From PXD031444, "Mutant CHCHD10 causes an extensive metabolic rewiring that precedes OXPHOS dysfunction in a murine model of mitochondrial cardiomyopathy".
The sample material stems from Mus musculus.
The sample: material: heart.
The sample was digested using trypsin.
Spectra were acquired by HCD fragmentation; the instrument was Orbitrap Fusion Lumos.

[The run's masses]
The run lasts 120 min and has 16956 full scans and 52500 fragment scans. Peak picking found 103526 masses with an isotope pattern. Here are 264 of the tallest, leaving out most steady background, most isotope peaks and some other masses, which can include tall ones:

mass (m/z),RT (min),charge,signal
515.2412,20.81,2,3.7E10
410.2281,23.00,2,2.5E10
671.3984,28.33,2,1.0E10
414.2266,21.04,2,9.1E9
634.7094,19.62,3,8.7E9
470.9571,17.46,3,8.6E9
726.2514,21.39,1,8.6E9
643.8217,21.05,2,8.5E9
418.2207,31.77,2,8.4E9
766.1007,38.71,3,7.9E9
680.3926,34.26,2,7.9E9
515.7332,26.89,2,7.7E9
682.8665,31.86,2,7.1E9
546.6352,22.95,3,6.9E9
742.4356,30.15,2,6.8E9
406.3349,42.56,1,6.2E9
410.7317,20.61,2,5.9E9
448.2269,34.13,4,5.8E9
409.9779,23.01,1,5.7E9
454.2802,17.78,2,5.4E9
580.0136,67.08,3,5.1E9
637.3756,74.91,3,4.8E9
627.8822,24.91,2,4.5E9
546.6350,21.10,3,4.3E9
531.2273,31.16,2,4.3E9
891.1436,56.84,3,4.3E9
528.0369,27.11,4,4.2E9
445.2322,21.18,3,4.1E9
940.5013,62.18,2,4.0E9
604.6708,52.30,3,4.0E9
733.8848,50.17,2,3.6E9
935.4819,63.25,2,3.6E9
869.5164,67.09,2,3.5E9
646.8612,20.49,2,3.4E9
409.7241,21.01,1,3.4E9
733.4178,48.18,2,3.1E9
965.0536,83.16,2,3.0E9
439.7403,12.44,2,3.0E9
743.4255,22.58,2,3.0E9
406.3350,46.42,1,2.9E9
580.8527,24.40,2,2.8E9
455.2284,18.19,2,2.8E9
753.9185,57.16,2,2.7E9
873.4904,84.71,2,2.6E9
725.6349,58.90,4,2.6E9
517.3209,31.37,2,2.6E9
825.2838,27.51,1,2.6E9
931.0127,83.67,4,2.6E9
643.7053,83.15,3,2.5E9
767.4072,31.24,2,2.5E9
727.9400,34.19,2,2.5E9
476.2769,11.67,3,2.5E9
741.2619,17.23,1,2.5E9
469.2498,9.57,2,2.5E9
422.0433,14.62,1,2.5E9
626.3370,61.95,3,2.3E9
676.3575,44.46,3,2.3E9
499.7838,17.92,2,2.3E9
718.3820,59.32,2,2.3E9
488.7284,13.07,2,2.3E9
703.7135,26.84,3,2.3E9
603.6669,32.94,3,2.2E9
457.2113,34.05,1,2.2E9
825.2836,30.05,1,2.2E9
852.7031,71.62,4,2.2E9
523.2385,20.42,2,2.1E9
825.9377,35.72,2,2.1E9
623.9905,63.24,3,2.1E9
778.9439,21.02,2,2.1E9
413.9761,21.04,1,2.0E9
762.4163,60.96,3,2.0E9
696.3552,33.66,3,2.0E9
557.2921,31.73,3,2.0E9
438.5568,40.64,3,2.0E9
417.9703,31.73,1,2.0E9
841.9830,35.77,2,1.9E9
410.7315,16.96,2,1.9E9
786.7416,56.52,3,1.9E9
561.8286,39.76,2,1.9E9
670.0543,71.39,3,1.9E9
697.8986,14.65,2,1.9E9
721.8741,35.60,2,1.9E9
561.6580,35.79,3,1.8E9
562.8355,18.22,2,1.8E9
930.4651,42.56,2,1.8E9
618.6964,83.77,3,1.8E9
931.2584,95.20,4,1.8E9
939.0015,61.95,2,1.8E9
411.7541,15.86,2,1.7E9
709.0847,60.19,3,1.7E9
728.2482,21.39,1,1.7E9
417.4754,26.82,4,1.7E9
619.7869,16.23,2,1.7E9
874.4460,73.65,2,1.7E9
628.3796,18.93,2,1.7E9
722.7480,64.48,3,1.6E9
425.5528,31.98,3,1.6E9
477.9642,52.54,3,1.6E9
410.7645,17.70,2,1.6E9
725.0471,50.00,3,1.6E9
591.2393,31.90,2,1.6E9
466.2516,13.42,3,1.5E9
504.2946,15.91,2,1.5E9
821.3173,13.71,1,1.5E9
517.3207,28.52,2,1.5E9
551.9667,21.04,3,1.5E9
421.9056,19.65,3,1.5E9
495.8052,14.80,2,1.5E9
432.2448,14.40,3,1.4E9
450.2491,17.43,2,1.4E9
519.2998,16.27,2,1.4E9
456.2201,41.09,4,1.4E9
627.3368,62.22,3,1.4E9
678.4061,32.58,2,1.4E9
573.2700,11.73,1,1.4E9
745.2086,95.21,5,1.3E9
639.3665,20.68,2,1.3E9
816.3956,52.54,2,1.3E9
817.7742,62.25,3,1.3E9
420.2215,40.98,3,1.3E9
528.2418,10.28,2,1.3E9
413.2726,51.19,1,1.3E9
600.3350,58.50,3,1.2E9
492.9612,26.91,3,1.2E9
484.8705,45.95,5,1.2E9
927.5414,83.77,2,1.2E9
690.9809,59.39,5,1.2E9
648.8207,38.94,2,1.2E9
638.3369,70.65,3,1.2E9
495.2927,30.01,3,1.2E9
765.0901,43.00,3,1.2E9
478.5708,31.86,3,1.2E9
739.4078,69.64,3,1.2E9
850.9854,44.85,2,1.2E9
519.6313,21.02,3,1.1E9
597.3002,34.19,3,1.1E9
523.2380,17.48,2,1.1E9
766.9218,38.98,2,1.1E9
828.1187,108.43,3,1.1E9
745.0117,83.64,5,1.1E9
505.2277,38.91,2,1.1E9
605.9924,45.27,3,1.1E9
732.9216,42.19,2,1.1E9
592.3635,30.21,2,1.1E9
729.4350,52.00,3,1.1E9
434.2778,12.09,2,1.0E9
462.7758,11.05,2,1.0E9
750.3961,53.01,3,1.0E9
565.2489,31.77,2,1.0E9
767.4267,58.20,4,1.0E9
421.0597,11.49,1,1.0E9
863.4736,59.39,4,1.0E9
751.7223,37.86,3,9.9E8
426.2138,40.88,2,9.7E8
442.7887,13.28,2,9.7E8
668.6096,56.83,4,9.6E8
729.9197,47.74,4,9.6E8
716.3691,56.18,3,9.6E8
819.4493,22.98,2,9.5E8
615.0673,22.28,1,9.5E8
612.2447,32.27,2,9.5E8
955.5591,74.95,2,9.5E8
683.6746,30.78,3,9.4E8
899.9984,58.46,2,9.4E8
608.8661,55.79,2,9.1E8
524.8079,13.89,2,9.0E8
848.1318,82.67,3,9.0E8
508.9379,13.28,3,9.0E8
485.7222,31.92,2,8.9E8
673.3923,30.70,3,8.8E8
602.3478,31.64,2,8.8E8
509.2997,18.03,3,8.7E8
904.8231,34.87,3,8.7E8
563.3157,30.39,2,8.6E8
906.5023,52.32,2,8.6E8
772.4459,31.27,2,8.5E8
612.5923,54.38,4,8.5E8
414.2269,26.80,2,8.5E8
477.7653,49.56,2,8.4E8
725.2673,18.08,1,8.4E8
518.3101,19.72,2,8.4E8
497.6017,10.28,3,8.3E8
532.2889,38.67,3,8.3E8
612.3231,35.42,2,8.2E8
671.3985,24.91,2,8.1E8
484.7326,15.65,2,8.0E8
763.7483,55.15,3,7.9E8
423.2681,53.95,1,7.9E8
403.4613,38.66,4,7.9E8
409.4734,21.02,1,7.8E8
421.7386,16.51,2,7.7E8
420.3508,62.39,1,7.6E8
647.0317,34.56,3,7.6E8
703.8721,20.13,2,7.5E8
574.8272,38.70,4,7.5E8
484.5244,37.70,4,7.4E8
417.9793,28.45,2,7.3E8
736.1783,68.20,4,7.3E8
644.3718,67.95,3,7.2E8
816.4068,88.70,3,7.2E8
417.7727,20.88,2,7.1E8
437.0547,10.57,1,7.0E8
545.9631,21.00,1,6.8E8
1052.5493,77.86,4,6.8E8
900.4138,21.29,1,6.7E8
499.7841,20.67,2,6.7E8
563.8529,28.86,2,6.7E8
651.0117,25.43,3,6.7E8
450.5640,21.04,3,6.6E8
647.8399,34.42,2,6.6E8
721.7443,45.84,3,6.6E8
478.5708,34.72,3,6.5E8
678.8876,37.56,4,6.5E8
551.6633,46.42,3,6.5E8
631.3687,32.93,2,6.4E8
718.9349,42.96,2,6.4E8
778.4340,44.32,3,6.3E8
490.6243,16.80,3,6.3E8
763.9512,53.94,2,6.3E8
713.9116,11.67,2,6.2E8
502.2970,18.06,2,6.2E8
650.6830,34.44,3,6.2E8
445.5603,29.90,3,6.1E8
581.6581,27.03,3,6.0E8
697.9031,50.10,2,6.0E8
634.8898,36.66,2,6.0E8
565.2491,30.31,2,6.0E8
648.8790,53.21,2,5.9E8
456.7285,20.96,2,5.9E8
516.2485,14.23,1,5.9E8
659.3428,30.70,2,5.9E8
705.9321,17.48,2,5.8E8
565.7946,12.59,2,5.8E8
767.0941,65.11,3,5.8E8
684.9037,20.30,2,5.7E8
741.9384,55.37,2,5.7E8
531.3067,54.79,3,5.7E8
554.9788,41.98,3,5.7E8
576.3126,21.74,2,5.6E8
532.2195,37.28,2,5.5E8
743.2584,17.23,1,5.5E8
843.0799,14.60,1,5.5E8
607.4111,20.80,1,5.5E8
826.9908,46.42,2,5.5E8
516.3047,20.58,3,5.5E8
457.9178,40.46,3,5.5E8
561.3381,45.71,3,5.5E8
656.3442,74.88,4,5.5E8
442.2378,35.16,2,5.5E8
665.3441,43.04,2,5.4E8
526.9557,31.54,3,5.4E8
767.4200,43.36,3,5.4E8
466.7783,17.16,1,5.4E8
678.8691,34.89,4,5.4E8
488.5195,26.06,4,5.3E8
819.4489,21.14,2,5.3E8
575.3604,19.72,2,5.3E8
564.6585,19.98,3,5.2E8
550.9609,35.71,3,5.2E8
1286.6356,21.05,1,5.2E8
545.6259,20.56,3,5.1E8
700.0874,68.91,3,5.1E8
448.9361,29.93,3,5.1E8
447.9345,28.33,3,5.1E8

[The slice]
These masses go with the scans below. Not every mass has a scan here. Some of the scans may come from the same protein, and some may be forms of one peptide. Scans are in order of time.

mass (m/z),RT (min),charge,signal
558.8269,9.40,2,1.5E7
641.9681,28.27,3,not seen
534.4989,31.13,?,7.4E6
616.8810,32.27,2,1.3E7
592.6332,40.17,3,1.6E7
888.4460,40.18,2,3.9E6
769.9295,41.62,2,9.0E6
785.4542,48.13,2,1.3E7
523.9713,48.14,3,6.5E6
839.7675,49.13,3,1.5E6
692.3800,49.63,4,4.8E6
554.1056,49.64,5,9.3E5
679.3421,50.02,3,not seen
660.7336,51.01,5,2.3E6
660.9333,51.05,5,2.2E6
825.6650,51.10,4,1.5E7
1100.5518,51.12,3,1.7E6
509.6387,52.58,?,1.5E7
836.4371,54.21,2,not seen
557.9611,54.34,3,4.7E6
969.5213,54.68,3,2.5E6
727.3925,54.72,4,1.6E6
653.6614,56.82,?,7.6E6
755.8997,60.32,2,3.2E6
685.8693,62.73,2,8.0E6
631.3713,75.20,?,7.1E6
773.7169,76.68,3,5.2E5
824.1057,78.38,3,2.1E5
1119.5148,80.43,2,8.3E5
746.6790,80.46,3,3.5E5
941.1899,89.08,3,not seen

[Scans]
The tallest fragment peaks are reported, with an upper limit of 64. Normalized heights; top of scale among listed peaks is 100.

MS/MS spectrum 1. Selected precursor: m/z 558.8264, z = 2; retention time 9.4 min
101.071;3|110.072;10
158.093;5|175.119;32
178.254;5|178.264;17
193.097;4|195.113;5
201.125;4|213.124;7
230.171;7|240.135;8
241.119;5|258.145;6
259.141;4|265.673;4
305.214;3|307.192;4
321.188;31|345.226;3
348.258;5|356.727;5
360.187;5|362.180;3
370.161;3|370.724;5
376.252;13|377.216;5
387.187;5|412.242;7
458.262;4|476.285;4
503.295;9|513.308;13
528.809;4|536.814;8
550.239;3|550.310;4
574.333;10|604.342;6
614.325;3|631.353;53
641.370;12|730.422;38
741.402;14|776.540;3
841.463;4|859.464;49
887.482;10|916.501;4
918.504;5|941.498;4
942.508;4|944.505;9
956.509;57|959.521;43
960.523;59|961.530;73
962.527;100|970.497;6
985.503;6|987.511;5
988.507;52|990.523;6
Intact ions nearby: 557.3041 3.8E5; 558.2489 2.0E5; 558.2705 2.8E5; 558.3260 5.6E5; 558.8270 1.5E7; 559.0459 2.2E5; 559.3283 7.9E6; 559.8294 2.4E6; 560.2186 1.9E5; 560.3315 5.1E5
Top candidate: [+304.2071]-AHQVTTR
Probability correct: 98%
Ions assigned:
101.071	Imm-Q
110.072	Imm-H
158.093	y(1)-NH3
175.119	y(1)
259.141	y(2)-NH3
305.214	tag ion
348.258	a(1)
360.187	y(3)-NH3
370.724	b(4)^2
376.252	b(1)
377.216	y(3)
412.242	b(5)-H2O^2
476.285	y(4)
513.308	b(2)
550.310	parent-NH3^2
604.342	y(5)
641.370	b(3)
741.402	y(6)

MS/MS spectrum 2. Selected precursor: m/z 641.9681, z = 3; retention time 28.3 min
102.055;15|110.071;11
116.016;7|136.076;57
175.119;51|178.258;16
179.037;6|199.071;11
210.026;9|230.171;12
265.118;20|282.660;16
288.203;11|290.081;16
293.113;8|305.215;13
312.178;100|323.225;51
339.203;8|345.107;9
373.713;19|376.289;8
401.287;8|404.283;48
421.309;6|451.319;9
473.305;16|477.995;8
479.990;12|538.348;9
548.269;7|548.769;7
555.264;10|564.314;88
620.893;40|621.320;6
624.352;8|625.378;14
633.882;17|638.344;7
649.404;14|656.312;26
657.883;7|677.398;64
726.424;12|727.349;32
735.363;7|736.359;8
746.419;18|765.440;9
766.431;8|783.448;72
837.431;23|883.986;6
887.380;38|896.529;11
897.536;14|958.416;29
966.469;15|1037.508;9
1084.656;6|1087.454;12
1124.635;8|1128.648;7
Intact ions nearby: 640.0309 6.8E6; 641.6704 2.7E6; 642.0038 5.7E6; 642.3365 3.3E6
Top candidate: [+304.2071]-VC[+57.0215]LC[+57.0215]EAC[+57.0215]ATQDHR
Probability correct: 99%
Ions assigned:
102.055	Imm-E
110.071	Imm-H
175.119	y(1)
290.081	int C[+57.0215]E
305.215	tag ion
312.178	y(2)
376.289	a(1)
404.283	b(1)
555.264	y(4)
564.314	b(2)
649.404	a(3)
656.312	y(5)
677.398	b(3)
727.349	y(6)
837.431	b(4)
887.380	y(7)
958.416	y(8)
966.469	b(5)
1037.508	b(6)
1087.454	y(9)
Likely interfering peptide: [+304.2071]-YEDSNNLGTSHLLR, charge 3, m/z 641.67; its peaks: y(2) 288.203, y(3) 401.287, y(4) 538.348, y(5) 625.378, y(6) 726.424, y(7) 783.448, y(8) 896.529

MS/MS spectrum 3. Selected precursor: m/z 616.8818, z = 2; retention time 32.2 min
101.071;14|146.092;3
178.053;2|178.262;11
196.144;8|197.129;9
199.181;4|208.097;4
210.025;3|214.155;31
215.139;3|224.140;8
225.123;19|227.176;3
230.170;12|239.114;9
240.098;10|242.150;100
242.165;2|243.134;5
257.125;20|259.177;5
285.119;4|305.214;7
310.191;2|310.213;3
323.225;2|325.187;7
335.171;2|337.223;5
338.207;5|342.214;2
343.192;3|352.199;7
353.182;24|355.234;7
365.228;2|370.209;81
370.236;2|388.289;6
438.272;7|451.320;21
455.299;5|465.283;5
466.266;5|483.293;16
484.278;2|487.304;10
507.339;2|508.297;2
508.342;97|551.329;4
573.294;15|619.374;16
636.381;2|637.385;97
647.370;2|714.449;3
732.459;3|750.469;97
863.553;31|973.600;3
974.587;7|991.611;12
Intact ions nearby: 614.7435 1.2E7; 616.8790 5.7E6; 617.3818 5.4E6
Top candidate: IQQIIEGK[+304.2071]
Probability correct: 99%
Ions assigned:
101.071	Imm-Q
199.181	int II-CO
214.155	a(2)
215.139	int IE-CO
224.140	b(2)-H2O
225.123	b(2)-NH3
227.176	int II
242.150	b(2)
243.134	int IE
257.125	int QQ
305.214	tag ion
342.214	a(3)
352.199	b(3)-H2O
353.182	b(3)-NH3
355.234	int QII
370.209	b(3)
451.320	y(1)
455.299	a(4)
465.283	b(4)-H2O
466.266	b(4)-NH3
483.293	b(4)
484.278	int QIIE
487.304	y(6)-H2O^2
508.342	y(2)
551.329	y(7)-H2O^2
619.374	y(3)-H2O
637.385	y(3)
732.459	y(4)-H2O
750.469	y(4)
863.553	y(5)
973.600	y(6)-H2O
974.587	y(6)-NH3
991.611	y(6)

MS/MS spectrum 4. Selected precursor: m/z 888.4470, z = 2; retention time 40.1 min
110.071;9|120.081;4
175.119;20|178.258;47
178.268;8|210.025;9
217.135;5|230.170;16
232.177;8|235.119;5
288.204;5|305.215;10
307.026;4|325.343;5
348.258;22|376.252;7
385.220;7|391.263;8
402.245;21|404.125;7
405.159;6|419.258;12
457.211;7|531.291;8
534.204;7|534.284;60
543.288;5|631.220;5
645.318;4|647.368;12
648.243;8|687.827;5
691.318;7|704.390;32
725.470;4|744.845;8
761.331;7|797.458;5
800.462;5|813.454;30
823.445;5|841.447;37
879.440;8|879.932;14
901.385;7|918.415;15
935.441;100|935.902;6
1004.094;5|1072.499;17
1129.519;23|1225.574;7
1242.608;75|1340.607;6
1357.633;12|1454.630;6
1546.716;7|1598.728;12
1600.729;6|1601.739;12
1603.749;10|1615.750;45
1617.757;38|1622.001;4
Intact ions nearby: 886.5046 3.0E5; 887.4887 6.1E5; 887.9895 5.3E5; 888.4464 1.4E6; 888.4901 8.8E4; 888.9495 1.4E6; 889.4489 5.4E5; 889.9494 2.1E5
Top candidate: [+304.2071]-NDLGHPFC[+57.0215]ENLR
Probability correct: 99%
Ions assigned:
110.071	Imm-H
120.081	Imm-F
175.119	y(1)
235.119	int HP
288.204	y(2)
305.215	tag ion
385.220	y(3)-NH3
391.263	a(1)
402.245	y(3)
404.125	int C[+57.0215]EN
405.159	int PFC[+57.0215]
419.258	b(1)
531.291	y(4)
534.204	int PFC[+57.0215]E
534.284	b(2)
543.288	b(7)^2
647.368	b(3)
648.243	int PFC[+57.0215]EN
687.827	b(9)^2
691.318	y(5)
704.390	b(4)
744.845	b(10)^2
761.331	int PFC[+57.0215]ENL
813.454	a(5)
823.445	b(5)-H2O
841.447	b(5)
879.440	parent-H2O^2
879.932	parent-NH3^2
918.415	y(7)-NH3
935.441	y(7)
1072.499	y(8)
1129.519	y(9)
1225.574	y(10)-NH3
1242.608	y(10)
1340.607	y(11)-NH3
1357.633	y(11)

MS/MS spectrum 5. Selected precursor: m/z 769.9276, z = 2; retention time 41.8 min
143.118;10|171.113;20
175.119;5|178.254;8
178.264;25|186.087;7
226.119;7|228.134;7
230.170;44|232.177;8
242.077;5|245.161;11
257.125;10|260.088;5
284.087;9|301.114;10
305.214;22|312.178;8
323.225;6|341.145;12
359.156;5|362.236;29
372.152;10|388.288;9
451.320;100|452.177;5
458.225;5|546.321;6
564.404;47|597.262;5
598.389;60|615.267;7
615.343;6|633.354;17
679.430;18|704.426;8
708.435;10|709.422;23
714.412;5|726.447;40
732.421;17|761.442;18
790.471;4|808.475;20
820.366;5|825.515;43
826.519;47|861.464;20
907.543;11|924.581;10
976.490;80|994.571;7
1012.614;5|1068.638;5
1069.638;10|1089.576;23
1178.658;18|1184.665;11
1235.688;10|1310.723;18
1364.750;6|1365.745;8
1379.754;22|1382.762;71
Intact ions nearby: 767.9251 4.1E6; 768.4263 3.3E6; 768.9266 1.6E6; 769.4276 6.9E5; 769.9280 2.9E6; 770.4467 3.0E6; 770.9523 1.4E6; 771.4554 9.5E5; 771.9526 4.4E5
Top candidate: VAGQDGSVVQFK[+304.2071]
Probability correct: 99%
Ions assigned:
143.118	a(2)
171.113	b(2)
228.134	b(3)
242.077	int DGS-H2O
257.125	int AGQ
260.088	int DGS
301.114	int GQD
305.214	tag ion
359.156	int DGSV
372.152	int AGQD
451.320	y(1)
597.262	b(7)-H2O
598.389	y(2)
708.435	y(3)-H2O
709.422	y(3)-NH3
726.447	y(3)
825.515	y(4)
924.581	y(5)
1068.638	y(7)

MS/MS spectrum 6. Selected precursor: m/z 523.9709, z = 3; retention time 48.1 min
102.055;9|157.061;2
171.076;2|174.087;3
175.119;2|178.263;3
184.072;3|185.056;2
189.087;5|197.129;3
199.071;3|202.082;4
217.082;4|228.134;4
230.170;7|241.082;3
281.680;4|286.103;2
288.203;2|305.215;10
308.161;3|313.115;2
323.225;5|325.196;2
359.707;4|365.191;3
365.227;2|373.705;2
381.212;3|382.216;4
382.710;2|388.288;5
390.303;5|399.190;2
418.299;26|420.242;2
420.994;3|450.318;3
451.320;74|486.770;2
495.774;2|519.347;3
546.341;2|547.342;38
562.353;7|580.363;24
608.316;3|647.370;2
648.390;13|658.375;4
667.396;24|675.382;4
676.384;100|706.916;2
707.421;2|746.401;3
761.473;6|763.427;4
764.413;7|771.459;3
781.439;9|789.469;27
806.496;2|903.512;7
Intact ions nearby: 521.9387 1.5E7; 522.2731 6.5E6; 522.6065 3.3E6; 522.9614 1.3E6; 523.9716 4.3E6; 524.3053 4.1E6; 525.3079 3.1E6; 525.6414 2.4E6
Top candidate: [+304.2071]-LEELNSEK[+304.2071]
Probability correct: 99%
Ions assigned:
102.055	Imm-E
174.087	int NS-CO
184.072	int NS-H2O
189.087	int SE-CO
199.071	int SE-H2O
202.082	int NS
217.082	int SE
228.134	int LN
281.680	y(2)-H2O^2
305.215	tag ion
325.196	y(3)-H2O^2
382.216	y(4)-H2O^2
382.710	y(4)-NH3^2
390.303	a(1)
418.299	b(1)
451.320	y(1)
519.347	a(2)
547.342	b(2)
562.353	y(2)-H2O
580.363	y(2)
648.390	a(3)
658.375	b(3)-H2O
667.396	y(3)
676.384	b(3)
761.473	a(4)
763.427	y(4)-H2O
764.413	y(4)-NH3
771.459	b(4)-H2O
781.439	y(4)
789.469	b(4)
903.512	b(5)

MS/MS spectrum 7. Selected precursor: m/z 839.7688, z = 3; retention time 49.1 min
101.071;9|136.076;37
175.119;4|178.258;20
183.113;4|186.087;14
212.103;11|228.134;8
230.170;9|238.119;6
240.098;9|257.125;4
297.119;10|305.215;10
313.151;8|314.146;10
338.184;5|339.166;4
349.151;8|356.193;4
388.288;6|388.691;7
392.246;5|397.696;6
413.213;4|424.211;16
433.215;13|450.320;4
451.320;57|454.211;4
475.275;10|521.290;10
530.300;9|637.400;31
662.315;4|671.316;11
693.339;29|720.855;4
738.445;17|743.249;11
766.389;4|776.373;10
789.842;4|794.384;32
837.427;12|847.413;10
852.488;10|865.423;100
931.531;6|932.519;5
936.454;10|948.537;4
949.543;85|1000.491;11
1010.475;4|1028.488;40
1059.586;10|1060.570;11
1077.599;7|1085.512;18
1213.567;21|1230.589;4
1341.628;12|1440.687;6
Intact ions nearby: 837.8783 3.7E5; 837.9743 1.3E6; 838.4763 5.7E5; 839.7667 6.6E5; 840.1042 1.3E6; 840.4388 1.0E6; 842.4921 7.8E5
Top candidate: [+304.2071]-SEGDTAYGQQVQPNTWK[+304.2071]
Probability correct: 99%
Ions assigned:
101.071	Imm-Q
136.076	Imm-Y
186.087	int GQ
212.103	int PN
228.134	int QV
257.125	int QQ
305.215	tag ion
313.151	int PNT
314.146	int GQQ
349.151	int YGQ
356.193	int QQV
392.246	b(1)
413.213	int GQQV
451.320	y(1)
475.275	y(5)^2
521.290	b(2)
530.300	y(6)-H2O^2
637.400	y(2)
693.339	b(4)
738.445	y(3)
766.389	a(5)
776.373	b(5)-H2O
794.384	b(5)
837.427	a(6)
847.413	b(6)-H2O
852.488	y(4)
865.423	b(6)
931.531	y(5)-H2O
932.519	y(5)-NH3
949.543	y(5)
1000.491	a(7)
1010.475	b(7)-H2O
1028.488	b(7)
1059.586	y(6)-H2O
1060.570	y(6)-NH3
1077.599	y(6)
1085.512	b(8)
1213.567	b(9)
1341.628	b(10)
1440.687	b(11)

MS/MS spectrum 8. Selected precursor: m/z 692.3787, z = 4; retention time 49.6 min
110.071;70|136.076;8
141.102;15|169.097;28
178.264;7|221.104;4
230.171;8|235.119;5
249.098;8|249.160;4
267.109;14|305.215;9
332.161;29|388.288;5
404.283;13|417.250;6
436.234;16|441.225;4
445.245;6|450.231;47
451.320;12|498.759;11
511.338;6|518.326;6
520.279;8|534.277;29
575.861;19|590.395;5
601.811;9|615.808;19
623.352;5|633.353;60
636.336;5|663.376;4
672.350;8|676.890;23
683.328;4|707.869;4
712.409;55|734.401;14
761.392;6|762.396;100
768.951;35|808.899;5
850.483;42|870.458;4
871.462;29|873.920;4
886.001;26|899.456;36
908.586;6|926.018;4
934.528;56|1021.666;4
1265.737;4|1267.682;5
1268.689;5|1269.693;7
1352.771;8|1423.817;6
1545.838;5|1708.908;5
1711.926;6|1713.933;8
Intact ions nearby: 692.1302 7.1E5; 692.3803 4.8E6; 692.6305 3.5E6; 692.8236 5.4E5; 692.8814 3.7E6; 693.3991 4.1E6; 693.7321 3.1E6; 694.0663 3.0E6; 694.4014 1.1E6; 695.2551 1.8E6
Top candidate: [+304.2071]-VNDEHPAYLASDEITTVRK[+304.2071]
Probability correct: 99%
Ions assigned:
110.071	Imm-H
136.076	Imm-Y
141.102	int PA-CO
169.097	int PA
235.119	int HP
249.098	int EH-H2O
267.109	int EH
305.215	tag ion
332.161	int PAY
404.283	b(1)
441.225	b(5)-H2O^2
445.245	int PAYL
450.231	b(5)^2
451.320	y(1)
498.759	b(6)^2
511.338	y(6)^2
518.326	b(2)
534.277	b(7)^2
575.861	y(7)^2
590.395	y(2)-NH3
615.808	b(8)^2
623.352	y(14)^3
633.353	b(3)
672.350	b(9)^2
676.890	y(9)^2
707.869	b(10)^2
712.409	y(10)^2
734.401	a(4)
762.396	b(4)
768.951	y(11)^2
808.899	b(12)^2
850.483	y(12)^2
871.462	a(5)
886.001	y(13)^2
899.456	b(5)
908.586	y(5)
926.018	y(14)-NH3^2
934.528	y(14)^2
1021.666	y(6)
1265.737	y(8)
1352.771	y(9)
1423.817	y(10)

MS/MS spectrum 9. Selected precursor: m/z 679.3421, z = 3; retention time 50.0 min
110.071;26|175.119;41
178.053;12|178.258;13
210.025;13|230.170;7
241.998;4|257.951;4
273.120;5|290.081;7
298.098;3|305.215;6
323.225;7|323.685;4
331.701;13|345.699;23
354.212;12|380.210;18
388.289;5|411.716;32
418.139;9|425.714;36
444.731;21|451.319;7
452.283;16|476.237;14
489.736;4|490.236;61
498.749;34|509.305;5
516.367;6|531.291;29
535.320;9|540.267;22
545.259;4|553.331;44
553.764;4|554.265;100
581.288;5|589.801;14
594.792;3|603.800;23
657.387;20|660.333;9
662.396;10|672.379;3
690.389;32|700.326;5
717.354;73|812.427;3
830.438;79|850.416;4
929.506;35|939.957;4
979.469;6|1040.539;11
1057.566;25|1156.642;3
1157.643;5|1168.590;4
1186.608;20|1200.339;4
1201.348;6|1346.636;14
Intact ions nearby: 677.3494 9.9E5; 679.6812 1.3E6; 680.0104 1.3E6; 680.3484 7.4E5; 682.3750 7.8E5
Top candidate: [+304.2071]-FTHC[+57.0215]EQVLGEGALDR
Probability correct: 90%
Ions assigned:
110.071	Imm-H
175.119	y(1)
273.120	y(2)-NH3
290.081	int C[+57.0215]E
298.098	int HC[+57.0215]
305.215	tag ion
345.699	b(3)^2
418.139	int C[+57.0215]EQ
425.714	b(4)^2
452.283	b(1)
490.236	b(5)^2
531.291	y(5)
535.320	b(2)-H2O
545.259	b(6)-H2O^2
553.331	b(2)
554.265	b(6)^2
594.792	b(7)-H2O^2
603.800	b(7)^2
660.333	y(6)
662.396	a(3)
672.379	b(3)-H2O
690.389	b(3)
700.326	y(7)-NH3
717.354	y(7)
812.427	y(8)-H2O
830.438	y(8)
850.416	b(4)
929.506	y(9)
979.469	b(5)
1040.539	y(10)-NH3
1057.566	y(10)
1168.590	y(11)-H2O
1186.608	y(11)
1346.636	y(12)

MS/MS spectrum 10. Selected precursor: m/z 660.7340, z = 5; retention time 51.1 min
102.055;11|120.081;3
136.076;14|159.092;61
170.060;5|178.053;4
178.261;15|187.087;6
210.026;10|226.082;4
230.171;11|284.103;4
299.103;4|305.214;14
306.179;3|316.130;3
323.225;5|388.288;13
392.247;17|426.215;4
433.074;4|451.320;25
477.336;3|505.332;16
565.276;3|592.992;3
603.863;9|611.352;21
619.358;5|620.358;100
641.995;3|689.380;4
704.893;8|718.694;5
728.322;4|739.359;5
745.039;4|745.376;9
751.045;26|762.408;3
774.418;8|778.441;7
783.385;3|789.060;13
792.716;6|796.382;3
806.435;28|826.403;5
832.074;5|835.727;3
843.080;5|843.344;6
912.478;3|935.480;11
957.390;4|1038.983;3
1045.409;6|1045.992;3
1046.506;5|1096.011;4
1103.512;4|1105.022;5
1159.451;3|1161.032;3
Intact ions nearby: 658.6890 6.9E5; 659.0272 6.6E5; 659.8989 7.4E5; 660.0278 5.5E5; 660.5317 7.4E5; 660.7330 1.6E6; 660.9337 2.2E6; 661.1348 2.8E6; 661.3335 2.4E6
Top candidate: [+304.2071]-SLDWENPTEREDDSDK[+304.2071]YC[+57.0215]K[+304.2071]
Probability correct: 99%
Ions assigned:
102.055	Imm-E
136.076	Imm-Y
159.092	Imm-W
305.214	tag ion
306.179	y(2)^2
316.130	int WE
392.247	b(1)
451.320	y(1)
477.336	a(2)
505.332	b(2)
603.863	y(4)^2
611.352	y(2)
620.358	b(3)
641.995	y(10)^3
704.893	y(6)^2
718.694	y(12)^3
728.322	int PTERED
751.045	y(13)^3
762.408	y(7)^2
774.418	y(3)
778.441	a(4)
789.060	y(14)^3
806.435	b(4)
832.074	y(15)^3
935.480	b(5)

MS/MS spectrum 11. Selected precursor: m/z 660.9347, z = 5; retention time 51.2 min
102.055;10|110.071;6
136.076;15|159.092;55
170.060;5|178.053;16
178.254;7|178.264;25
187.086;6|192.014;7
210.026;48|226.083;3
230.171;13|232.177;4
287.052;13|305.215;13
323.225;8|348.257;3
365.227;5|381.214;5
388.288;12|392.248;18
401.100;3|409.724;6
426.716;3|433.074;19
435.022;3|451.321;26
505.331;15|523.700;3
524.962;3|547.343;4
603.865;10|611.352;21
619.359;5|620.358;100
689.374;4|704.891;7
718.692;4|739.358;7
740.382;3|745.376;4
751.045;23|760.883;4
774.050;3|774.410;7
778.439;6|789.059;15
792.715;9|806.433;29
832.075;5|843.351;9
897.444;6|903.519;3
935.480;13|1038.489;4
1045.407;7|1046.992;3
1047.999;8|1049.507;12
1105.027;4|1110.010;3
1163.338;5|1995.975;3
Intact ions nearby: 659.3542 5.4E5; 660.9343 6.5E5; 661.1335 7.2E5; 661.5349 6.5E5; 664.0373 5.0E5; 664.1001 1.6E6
Top candidate: [+304.2071]-SLDWENPTEREDDSDK[+304.2071]YC[+57.0215]K[+304.2071] picked at isotope +1
Probability correct: 99%
Ions assigned:
102.055	Imm-E
136.076	Imm-Y
159.092	Imm-W
305.215	tag ion
392.248	b(1)
451.321	y(1)
505.331	b(2)
603.865	y(4)^2
611.352	y(2)
620.358	b(3)
704.891	y(6)^2
718.692	y(12)^3
751.045	y(13)^3
774.410	y(3)
778.439	a(4)
789.059	y(14)^3
806.433	b(4)
832.075	y(15)^3
935.480	b(5)

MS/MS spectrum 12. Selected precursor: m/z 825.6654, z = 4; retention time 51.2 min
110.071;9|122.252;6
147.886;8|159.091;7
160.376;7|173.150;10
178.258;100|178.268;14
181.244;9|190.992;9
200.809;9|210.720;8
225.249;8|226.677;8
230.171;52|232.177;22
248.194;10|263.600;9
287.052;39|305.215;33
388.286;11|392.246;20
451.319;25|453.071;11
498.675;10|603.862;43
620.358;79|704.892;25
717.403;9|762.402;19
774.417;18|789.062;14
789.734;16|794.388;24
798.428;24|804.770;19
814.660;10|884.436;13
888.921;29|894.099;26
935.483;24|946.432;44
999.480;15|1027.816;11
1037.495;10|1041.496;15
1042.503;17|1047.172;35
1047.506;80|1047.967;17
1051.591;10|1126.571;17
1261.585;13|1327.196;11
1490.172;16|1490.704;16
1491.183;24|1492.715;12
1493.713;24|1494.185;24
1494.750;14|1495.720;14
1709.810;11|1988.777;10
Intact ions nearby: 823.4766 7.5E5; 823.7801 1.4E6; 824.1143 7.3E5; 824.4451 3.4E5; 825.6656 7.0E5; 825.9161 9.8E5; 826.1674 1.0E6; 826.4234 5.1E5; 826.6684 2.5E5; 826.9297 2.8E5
The same neutral mass as scan 10, at another charge and at about the same time. Recurring here: scan 10's b(3), b(5), y(1), y(3), y(4)^2, y(6)^2, y(7)^2 and y(14)^3.
Top candidate: [+304.2071]-SLDWENPTEREDDSDK[+304.2071]YC[+57.0215]K[+304.2071]
Probability correct: 99%
Ions assigned:
159.091	Imm-W
305.215	tag ion
392.246	b(1)
451.319	y(1)
603.862	y(4)^2
620.358	b(3)
704.892	y(6)^2
762.402	y(7)^2
774.417	y(3)
789.062	y(14)^3
798.428	int SDK[+304.2071]Y
884.436	y(9)^2
888.921	b(12)^2
894.099	y(16)^3
935.483	b(5)
946.432	b(13)^2

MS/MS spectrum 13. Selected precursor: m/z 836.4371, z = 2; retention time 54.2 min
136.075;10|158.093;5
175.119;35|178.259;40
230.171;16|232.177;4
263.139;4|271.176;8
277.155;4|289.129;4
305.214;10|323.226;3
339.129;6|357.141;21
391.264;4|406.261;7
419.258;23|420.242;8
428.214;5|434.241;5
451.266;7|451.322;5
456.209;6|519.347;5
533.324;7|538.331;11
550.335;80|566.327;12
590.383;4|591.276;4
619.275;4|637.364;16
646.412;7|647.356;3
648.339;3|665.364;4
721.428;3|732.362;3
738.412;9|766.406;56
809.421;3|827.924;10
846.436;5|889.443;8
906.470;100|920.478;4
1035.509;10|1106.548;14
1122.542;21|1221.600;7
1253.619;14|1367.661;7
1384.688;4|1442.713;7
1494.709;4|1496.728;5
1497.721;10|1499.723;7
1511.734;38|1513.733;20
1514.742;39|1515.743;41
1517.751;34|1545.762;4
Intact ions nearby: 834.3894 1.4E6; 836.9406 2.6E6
Top candidate: [+304.2071]-NFAEPGSDVYLR
Probability correct: 99%
Ions assigned:
136.075	Imm-Y
158.093	y(1)-NH3
175.119	y(1)
263.139	int VY
271.176	y(2)-NH3
277.155	int YL
305.214	tag ion
357.141	int PGSD
391.264	a(1)
419.258	b(1)
434.241	y(3)-NH3
451.266	y(3)
456.209	int PGSDV
538.331	a(2)
550.335	y(4)
566.327	b(2)
619.275	int PGSDVY
637.364	b(3)
647.356	y(5)-H2O
648.339	y(5)-NH3
665.364	y(5)
738.412	a(4)
766.406	b(4)
809.421	y(7)
827.924	parent-NH3^2
846.436	b(5)-NH3
889.443	y(8)-NH3
906.470	y(8)
920.478	b(6)
1035.509	y(9)
1106.548	y(10)
1122.542	b(8)
1221.600	b(9)
1253.619	y(11)

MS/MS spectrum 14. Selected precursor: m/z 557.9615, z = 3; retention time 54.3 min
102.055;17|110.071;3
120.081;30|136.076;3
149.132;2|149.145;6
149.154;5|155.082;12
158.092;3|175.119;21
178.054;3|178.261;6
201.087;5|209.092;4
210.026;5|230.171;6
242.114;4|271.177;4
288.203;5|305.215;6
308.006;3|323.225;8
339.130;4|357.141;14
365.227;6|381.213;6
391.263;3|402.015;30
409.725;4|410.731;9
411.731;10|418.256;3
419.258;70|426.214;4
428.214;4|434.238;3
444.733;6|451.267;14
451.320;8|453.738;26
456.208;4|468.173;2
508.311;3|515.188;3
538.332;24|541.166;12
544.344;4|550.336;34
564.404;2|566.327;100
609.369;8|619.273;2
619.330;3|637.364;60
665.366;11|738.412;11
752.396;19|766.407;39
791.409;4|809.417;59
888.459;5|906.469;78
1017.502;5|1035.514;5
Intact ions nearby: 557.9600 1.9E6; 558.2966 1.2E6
The same neutral mass as scan 13, in a different charge state and at about the same time. Shared peaks include that scan's b(4), y(1), y(3), y(4), y(5), y(7), y(8) and y(9).
Top candidate: [+304.2071]-NFAEPGSDVYLR
Probability correct: 99%
Ions assigned:
102.055	Imm-E
120.081	Imm-F
136.076	Imm-Y
155.082	int PG
158.092	y(1)-NH3
175.119	y(1)
201.087	int AE
242.114	int PGS
271.177	y(2)-NH3
288.203	y(2)
305.215	tag ion
357.141	int PGSD
391.263	a(1)
419.258	b(1)
434.238	y(3)-NH3
444.733	y(8)-H2O^2
451.267	y(3)
453.738	y(8)^2
456.208	int PGSDV
538.332	a(2)
550.336	y(4)
566.327	b(2)
609.369	a(3)
619.273	int PGSDVY
637.364	b(3)
665.366	y(5)
738.412	a(4)
752.396	y(6)
766.407	b(4)
791.409	y(7)-H2O
809.417	y(7)
888.459	y(8)-H2O
906.469	y(8)
1017.502	y(9)-H2O
1035.514	y(9)

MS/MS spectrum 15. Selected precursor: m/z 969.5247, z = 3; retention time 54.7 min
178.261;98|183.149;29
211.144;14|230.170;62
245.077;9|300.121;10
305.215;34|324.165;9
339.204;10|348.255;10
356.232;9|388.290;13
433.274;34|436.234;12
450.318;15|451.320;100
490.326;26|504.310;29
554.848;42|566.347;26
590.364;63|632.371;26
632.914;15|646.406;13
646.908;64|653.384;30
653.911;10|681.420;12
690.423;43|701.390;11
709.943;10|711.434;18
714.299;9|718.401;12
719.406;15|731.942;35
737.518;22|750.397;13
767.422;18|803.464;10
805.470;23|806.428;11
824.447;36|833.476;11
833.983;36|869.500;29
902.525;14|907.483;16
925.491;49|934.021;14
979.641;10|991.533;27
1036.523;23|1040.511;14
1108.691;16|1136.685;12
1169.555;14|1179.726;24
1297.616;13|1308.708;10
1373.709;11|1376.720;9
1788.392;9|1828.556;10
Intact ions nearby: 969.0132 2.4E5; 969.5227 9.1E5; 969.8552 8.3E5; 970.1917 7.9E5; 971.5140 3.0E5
Top candidate: [+304.2071]-K[+304.2071]LEEALSTEGAEDTGNSDK[+304.2071]
Probability correct: 99%
Ions assigned:
245.077	int ED
305.215	tag ion
451.320	y(1)
490.326	b(3)^2
554.848	b(4)^2
566.347	y(2)
590.364	b(5)^2
646.908	b(6)^2
653.384	y(3)
681.420	b(7)-H2O^2
690.423	b(7)^2
731.942	b(8)-H2O^2
737.518	b(1)
750.397	y(4)-NH3
767.422	y(4)
805.470	b(9)^2
806.428	y(5)-H2O
824.447	y(5)
833.983	b(10)^2
869.500	b(11)^2
907.483	y(6)-H2O
925.491	y(6)
934.021	b(12)^2
979.641	b(3)
991.533	b(13)^2
1040.511	y(7)
1108.691	b(4)
1169.555	y(8)
1179.726	b(5)
1297.616	y(10)

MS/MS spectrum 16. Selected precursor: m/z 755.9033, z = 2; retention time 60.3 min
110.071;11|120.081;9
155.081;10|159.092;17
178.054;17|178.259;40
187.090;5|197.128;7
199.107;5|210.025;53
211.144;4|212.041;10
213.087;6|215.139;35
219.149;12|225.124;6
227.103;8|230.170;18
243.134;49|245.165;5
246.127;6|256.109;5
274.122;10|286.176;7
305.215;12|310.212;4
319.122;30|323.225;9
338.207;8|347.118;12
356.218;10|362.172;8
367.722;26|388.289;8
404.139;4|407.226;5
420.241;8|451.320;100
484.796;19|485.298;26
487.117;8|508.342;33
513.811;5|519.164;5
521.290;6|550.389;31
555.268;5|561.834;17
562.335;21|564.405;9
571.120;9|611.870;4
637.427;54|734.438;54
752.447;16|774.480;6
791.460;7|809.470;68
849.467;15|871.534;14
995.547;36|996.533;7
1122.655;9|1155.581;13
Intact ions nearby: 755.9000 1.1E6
Top candidate: ELIC[+57.0215]WGDSVK[+304.2071]
Probability correct: 99%
Ions assigned:
159.092	Imm-W
215.139	a(2)
225.124	b(2)-H2O
243.134	b(2)
246.127	int IC[+57.0215]-CO
274.122	int IC[+57.0215]
305.215	tag ion
319.122	int C[+57.0215]W-CO
338.207	b(3)-H2O
347.118	int C[+57.0215]W
356.218	b(3)
404.139	int C[+57.0215]WG
451.320	y(1)
519.164	int C[+57.0215]WGD
550.389	y(2)
637.427	y(3)
734.438	y(4)-H2O
752.447	y(4)
791.460	y(5)-H2O
809.470	y(5)
995.547	y(6)
1155.581	y(7)

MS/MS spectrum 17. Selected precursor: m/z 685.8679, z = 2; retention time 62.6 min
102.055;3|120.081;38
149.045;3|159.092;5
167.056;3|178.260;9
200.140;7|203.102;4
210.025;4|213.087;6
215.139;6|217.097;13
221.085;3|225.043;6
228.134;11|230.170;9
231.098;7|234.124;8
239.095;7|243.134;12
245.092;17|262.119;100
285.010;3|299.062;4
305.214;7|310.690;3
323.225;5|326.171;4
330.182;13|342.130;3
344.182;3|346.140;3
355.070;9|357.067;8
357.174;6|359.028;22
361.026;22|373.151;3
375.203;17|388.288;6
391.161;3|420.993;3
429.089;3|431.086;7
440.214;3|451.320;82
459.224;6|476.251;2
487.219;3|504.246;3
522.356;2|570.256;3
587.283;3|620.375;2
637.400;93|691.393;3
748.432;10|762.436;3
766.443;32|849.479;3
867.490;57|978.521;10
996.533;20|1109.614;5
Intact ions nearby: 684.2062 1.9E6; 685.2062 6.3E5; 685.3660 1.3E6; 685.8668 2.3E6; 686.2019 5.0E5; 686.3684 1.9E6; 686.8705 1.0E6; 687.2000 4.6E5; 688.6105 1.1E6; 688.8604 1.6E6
Top candidate: FNLETEWK[+304.2071]
Probability correct: 99%
Ions assigned:
102.055	Imm-E
120.081	Imm-F
159.092	Imm-W
200.140	int NL-CO
203.102	int ET-CO
213.087	int ET-H2O
215.139	int LE-CO
228.134	int NL
231.098	int ET
234.124	a(2)
243.134	int LE
245.092	b(2)-NH3
262.119	b(2)
305.214	tag ion
326.171	int LET-H2O
344.182	int LET
375.203	b(3)
451.320	y(1)
476.251	a(4)
487.219	b(4)-NH3
504.246	b(4)
587.283	b(5)-H2O
620.375	y(2)-NH3
637.400	y(2)
748.432	y(3)-H2O
766.443	y(3)
849.479	y(4)-H2O
867.490	y(4)
978.521	y(5)-H2O
996.533	y(5)
1109.614	y(6)

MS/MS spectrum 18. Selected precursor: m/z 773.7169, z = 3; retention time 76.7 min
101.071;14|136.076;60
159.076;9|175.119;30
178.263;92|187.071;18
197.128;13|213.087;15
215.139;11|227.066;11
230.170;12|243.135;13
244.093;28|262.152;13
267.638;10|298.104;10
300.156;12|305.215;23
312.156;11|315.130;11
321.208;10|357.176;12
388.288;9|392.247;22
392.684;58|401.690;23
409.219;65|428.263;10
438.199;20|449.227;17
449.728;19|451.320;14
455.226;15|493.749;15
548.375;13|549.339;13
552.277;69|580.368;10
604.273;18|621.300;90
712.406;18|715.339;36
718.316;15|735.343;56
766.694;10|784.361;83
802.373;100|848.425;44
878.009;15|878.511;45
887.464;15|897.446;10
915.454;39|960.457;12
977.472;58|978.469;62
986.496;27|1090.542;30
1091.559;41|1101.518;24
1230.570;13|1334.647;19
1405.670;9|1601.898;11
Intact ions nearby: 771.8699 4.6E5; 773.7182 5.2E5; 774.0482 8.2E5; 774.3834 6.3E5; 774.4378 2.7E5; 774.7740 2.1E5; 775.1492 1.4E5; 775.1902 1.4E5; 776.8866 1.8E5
Top candidate: [+304.2071]-SC[+57.0215]YSLADQLELNPDFSR
Probability correct: 99%
Ions assigned:
101.071	Imm-Q
136.076	Imm-Y
159.076	int AD-CO
175.119	y(1)
187.071	int AD
213.087	int PD
215.139	int LE-CO
243.135	int LE
244.093	int DQ
262.152	y(2)
300.156	int LAD
305.215	tag ion
315.130	int ADQ
357.176	int DQL
392.247	b(1)
409.219	y(3)
552.277	b(2)
604.273	y(5)-NH3
621.300	y(5)
715.339	b(3)
718.316	y(6)-NH3
735.343	y(6)
784.361	b(4)-H2O
802.373	b(4)
848.425	y(7)
887.464	a(5)
897.446	b(5)-H2O
915.454	b(5)
977.472	y(8)
978.469	y(8) isotope
986.496	b(6)
1090.542	y(9)
1101.518	b(7)

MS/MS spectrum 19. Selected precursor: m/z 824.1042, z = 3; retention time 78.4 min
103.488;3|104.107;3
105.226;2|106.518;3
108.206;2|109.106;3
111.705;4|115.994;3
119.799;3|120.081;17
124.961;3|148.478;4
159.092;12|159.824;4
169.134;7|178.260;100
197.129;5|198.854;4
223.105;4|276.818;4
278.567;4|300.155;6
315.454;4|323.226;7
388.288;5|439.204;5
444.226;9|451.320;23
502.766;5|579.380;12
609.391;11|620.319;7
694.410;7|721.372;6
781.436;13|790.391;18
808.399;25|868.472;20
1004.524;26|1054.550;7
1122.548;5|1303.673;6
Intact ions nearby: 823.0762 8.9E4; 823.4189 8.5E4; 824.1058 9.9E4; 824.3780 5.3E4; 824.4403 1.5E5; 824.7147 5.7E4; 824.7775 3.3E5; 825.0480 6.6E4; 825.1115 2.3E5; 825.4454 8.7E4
Top candidate: [+304.2071]-AEDTSPVIGELWSSDQK[+304.2071]
Probability correct: 99%
Ions assigned:
159.092	Imm-W
169.134	int PV-CO
197.129	int PV
300.155	int IGE
451.320	y(1)
579.380	y(2)
620.319	b(3)
694.410	y(3)
721.372	b(4)
781.436	y(4)
790.391	b(5)-H2O
808.399	b(5)
868.472	y(5)
1004.524	b(7)
1054.550	y(6)
1303.673	b(10)

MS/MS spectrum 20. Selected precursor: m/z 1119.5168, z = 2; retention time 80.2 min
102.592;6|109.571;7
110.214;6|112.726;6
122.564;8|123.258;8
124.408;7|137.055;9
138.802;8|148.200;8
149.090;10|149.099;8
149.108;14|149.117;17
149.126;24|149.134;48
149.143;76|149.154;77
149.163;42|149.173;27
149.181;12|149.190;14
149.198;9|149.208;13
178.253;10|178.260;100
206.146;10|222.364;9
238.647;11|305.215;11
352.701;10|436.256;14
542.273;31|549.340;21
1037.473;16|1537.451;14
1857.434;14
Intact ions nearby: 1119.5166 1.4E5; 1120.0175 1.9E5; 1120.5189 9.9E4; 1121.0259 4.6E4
Top candidate: [+304.2071]-MLYDMENPPADDYFGR
Probability correct: 90%
Ions assigned:
305.215	tag ion
436.256	b(1)
542.273	y(4)
549.340	b(2)
1037.473	y(9)

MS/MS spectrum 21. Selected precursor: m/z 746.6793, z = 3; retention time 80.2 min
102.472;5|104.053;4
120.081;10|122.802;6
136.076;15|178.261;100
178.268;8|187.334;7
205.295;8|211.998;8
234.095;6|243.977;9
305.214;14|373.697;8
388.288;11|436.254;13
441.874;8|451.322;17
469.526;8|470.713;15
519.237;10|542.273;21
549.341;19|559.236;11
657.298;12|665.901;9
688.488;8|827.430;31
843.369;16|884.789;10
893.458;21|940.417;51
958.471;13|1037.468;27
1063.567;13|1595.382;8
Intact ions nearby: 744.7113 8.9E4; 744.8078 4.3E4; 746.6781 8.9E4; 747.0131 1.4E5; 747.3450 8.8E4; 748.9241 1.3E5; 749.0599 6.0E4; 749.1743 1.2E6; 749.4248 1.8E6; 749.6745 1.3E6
The same neutral mass as scan 20, at another charge and at about the same time. Shared peaks include that scan's b(1), b(2), y(4) and y(9).
Top candidate: [+304.2071]-MLYDMENPPADDYFGR
Probability correct: 99%
Ions assigned:
104.053	Imm-M
120.081	Imm-F
136.076	Imm-Y
305.214	tag ion
436.254	b(1)
470.713	y(8)^2
519.237	y(9)^2
542.273	y(4)
549.341	b(2)
657.298	y(5)
827.430	b(4)
843.369	y(7)
940.417	y(8)
958.471	b(5)
1037.468	y(9)

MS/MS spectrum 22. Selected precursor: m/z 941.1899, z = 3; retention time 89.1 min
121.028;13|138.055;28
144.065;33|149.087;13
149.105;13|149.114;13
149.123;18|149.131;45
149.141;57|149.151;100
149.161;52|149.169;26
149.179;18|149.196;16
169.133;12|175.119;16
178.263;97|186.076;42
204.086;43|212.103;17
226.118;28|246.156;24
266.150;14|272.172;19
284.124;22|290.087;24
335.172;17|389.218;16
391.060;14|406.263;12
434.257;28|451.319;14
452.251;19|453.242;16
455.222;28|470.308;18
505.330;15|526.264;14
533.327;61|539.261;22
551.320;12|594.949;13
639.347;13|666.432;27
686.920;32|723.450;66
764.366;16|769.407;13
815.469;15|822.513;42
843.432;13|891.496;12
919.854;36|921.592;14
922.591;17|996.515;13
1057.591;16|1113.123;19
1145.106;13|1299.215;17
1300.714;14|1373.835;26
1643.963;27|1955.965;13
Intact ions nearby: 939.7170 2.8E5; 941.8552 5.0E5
Top candidate: [+304.2071]-EVPQM[+15.9949]C[+57.0215]IPGK[+304.2071]IEEVVLEAR
Probability correct: 90%
Ions assigned:
175.119	y(1)
246.156	y(2)
406.263	a(1)
434.257	b(1)
505.330	a(2)
533.327	b(2)
815.469	y(7)
919.854	parent-CH4SO^3
1057.591	y(9)
1113.123	y(17)-CH4SO^2
1145.106	y(17)^2
1643.963	y(12)

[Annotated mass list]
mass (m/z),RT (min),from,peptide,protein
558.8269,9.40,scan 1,[+304.2071]-AHQVTTR,Opa1
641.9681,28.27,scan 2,[+304.2071]-VC[+57.0215]LC[+57.0215]EAC[+57.0215]ATQDHR,Trim47
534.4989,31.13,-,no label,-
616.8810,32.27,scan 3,IQQIIEGK[+304.2071],Opa1
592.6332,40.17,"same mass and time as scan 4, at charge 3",[+304.2071]-NDLGHPFC[+57.0215]ENLR,Agl
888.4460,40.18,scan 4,[+304.2071]-NDLGHPFC[+57.0215]ENLR,Agl
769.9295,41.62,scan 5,VAGQDGSVVQFK[+304.2071],Sumo2 (or a close relative)
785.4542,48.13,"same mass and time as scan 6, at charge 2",[+304.2071]-LEELNSEK[+304.2071],Agl
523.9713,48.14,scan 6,[+304.2071]-LEELNSEK[+304.2071],Agl
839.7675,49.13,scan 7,[+304.2071]-SEGDTAYGQQVQPNTWK[+304.2071],Lpp
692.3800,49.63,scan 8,[+304.2071]-VNDEHPAYLASDEITTVRK[+304.2071],Opa1
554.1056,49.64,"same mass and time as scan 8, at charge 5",[+304.2071]-VNDEHPAYLASDEITTVRK[+304.2071],Opa1
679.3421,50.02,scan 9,[+304.2071]-FTHC[+57.0215]EQVLGEGALDR,Trim47
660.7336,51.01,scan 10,[+304.2071]-SLDWENPTEREDDSDK[+304.2071]YC[+57.0215]K[+304.2071],Agl
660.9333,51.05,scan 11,[+304.2071]-SLDWENPTEREDDSDK[+304.2071]YC[+57.0215]K[+304.2071] picked at isotope +1,Agl
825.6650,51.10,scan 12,[+304.2071]-SLDWENPTEREDDSDK[+304.2071]YC[+57.0215]K[+304.2071],Agl
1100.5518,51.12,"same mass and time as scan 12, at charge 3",[+304.2071]-SLDWENPTEREDDSDK[+304.2071]YC[+57.0215]K[+304.2071],Agl
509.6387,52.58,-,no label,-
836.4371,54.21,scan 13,[+304.2071]-NFAEPGSDVYLR,Agl
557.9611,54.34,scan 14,[+304.2071]-NFAEPGSDVYLR,Agl
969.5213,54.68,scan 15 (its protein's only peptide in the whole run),[+304.2071]-K[+304.2071]LEEALSTEGAEDTGNSDK[+304.2071],Ppm1g (rests on one peptide)
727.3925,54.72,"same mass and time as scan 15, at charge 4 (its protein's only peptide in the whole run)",[+304.2071]-K[+304.2071]LEEALSTEGAEDTGNSDK[+304.2071],Ppm1g (rests on one peptide)
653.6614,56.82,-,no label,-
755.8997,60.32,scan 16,ELIC[+57.0215]WGDSVK[+304.2071],Agl
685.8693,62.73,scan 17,FNLETEWK[+304.2071],Opa1
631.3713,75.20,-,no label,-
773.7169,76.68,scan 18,[+304.2071]-SC[+57.0215]YSLADQLELNPDFSR,Agl
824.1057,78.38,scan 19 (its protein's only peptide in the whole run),[+304.2071]-AEDTSPVIGELWSSDQK[+304.2071],Ankle2 (rests on one peptide)
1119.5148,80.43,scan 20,[+304.2071]-MLYDMENPPADDYFGR,Lpp
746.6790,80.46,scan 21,[+304.2071]-MLYDMENPPADDYFGR,Lpp
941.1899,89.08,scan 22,[+304.2071]-EVPQM[+15.9949]C[+57.0215]IPGK[+304.2071]IEEVVLEAR,Agl

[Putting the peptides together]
- Scans 1, 3, 8 and 17: 4 peptides of Dynamin-like GTPase OPA1, mitochondrial (Opa1, P58281). These scans cover residues 482-489, 536-542, 572-579 and 801-819 of its 960 residues.
- Scans 2 and 9: 2 peptides of E3 ubiquitin-protein ligase TRIM47 (Trim47, Q8C0E3). These scans cover residues 202-214 and 468-482 of its 641 residues.
- Scans 4, 6, 10, 11, 12, 13, 14, 16, 18 and 22: 7 peptides of Glycogen debranching enzyme (Agl, F8VPN4). These scans cover residues 64-82, 171-187, 378-385, 470-481, 483-492, 762-780 and 950-961 of its 1532 residues.
- Scans 7, 20 and 21: 2 peptides of Lipoma-preferred partner homolog (Lpp, Q8BFW7). These scans cover residues 312-328 and 401-416 of its 613 residues.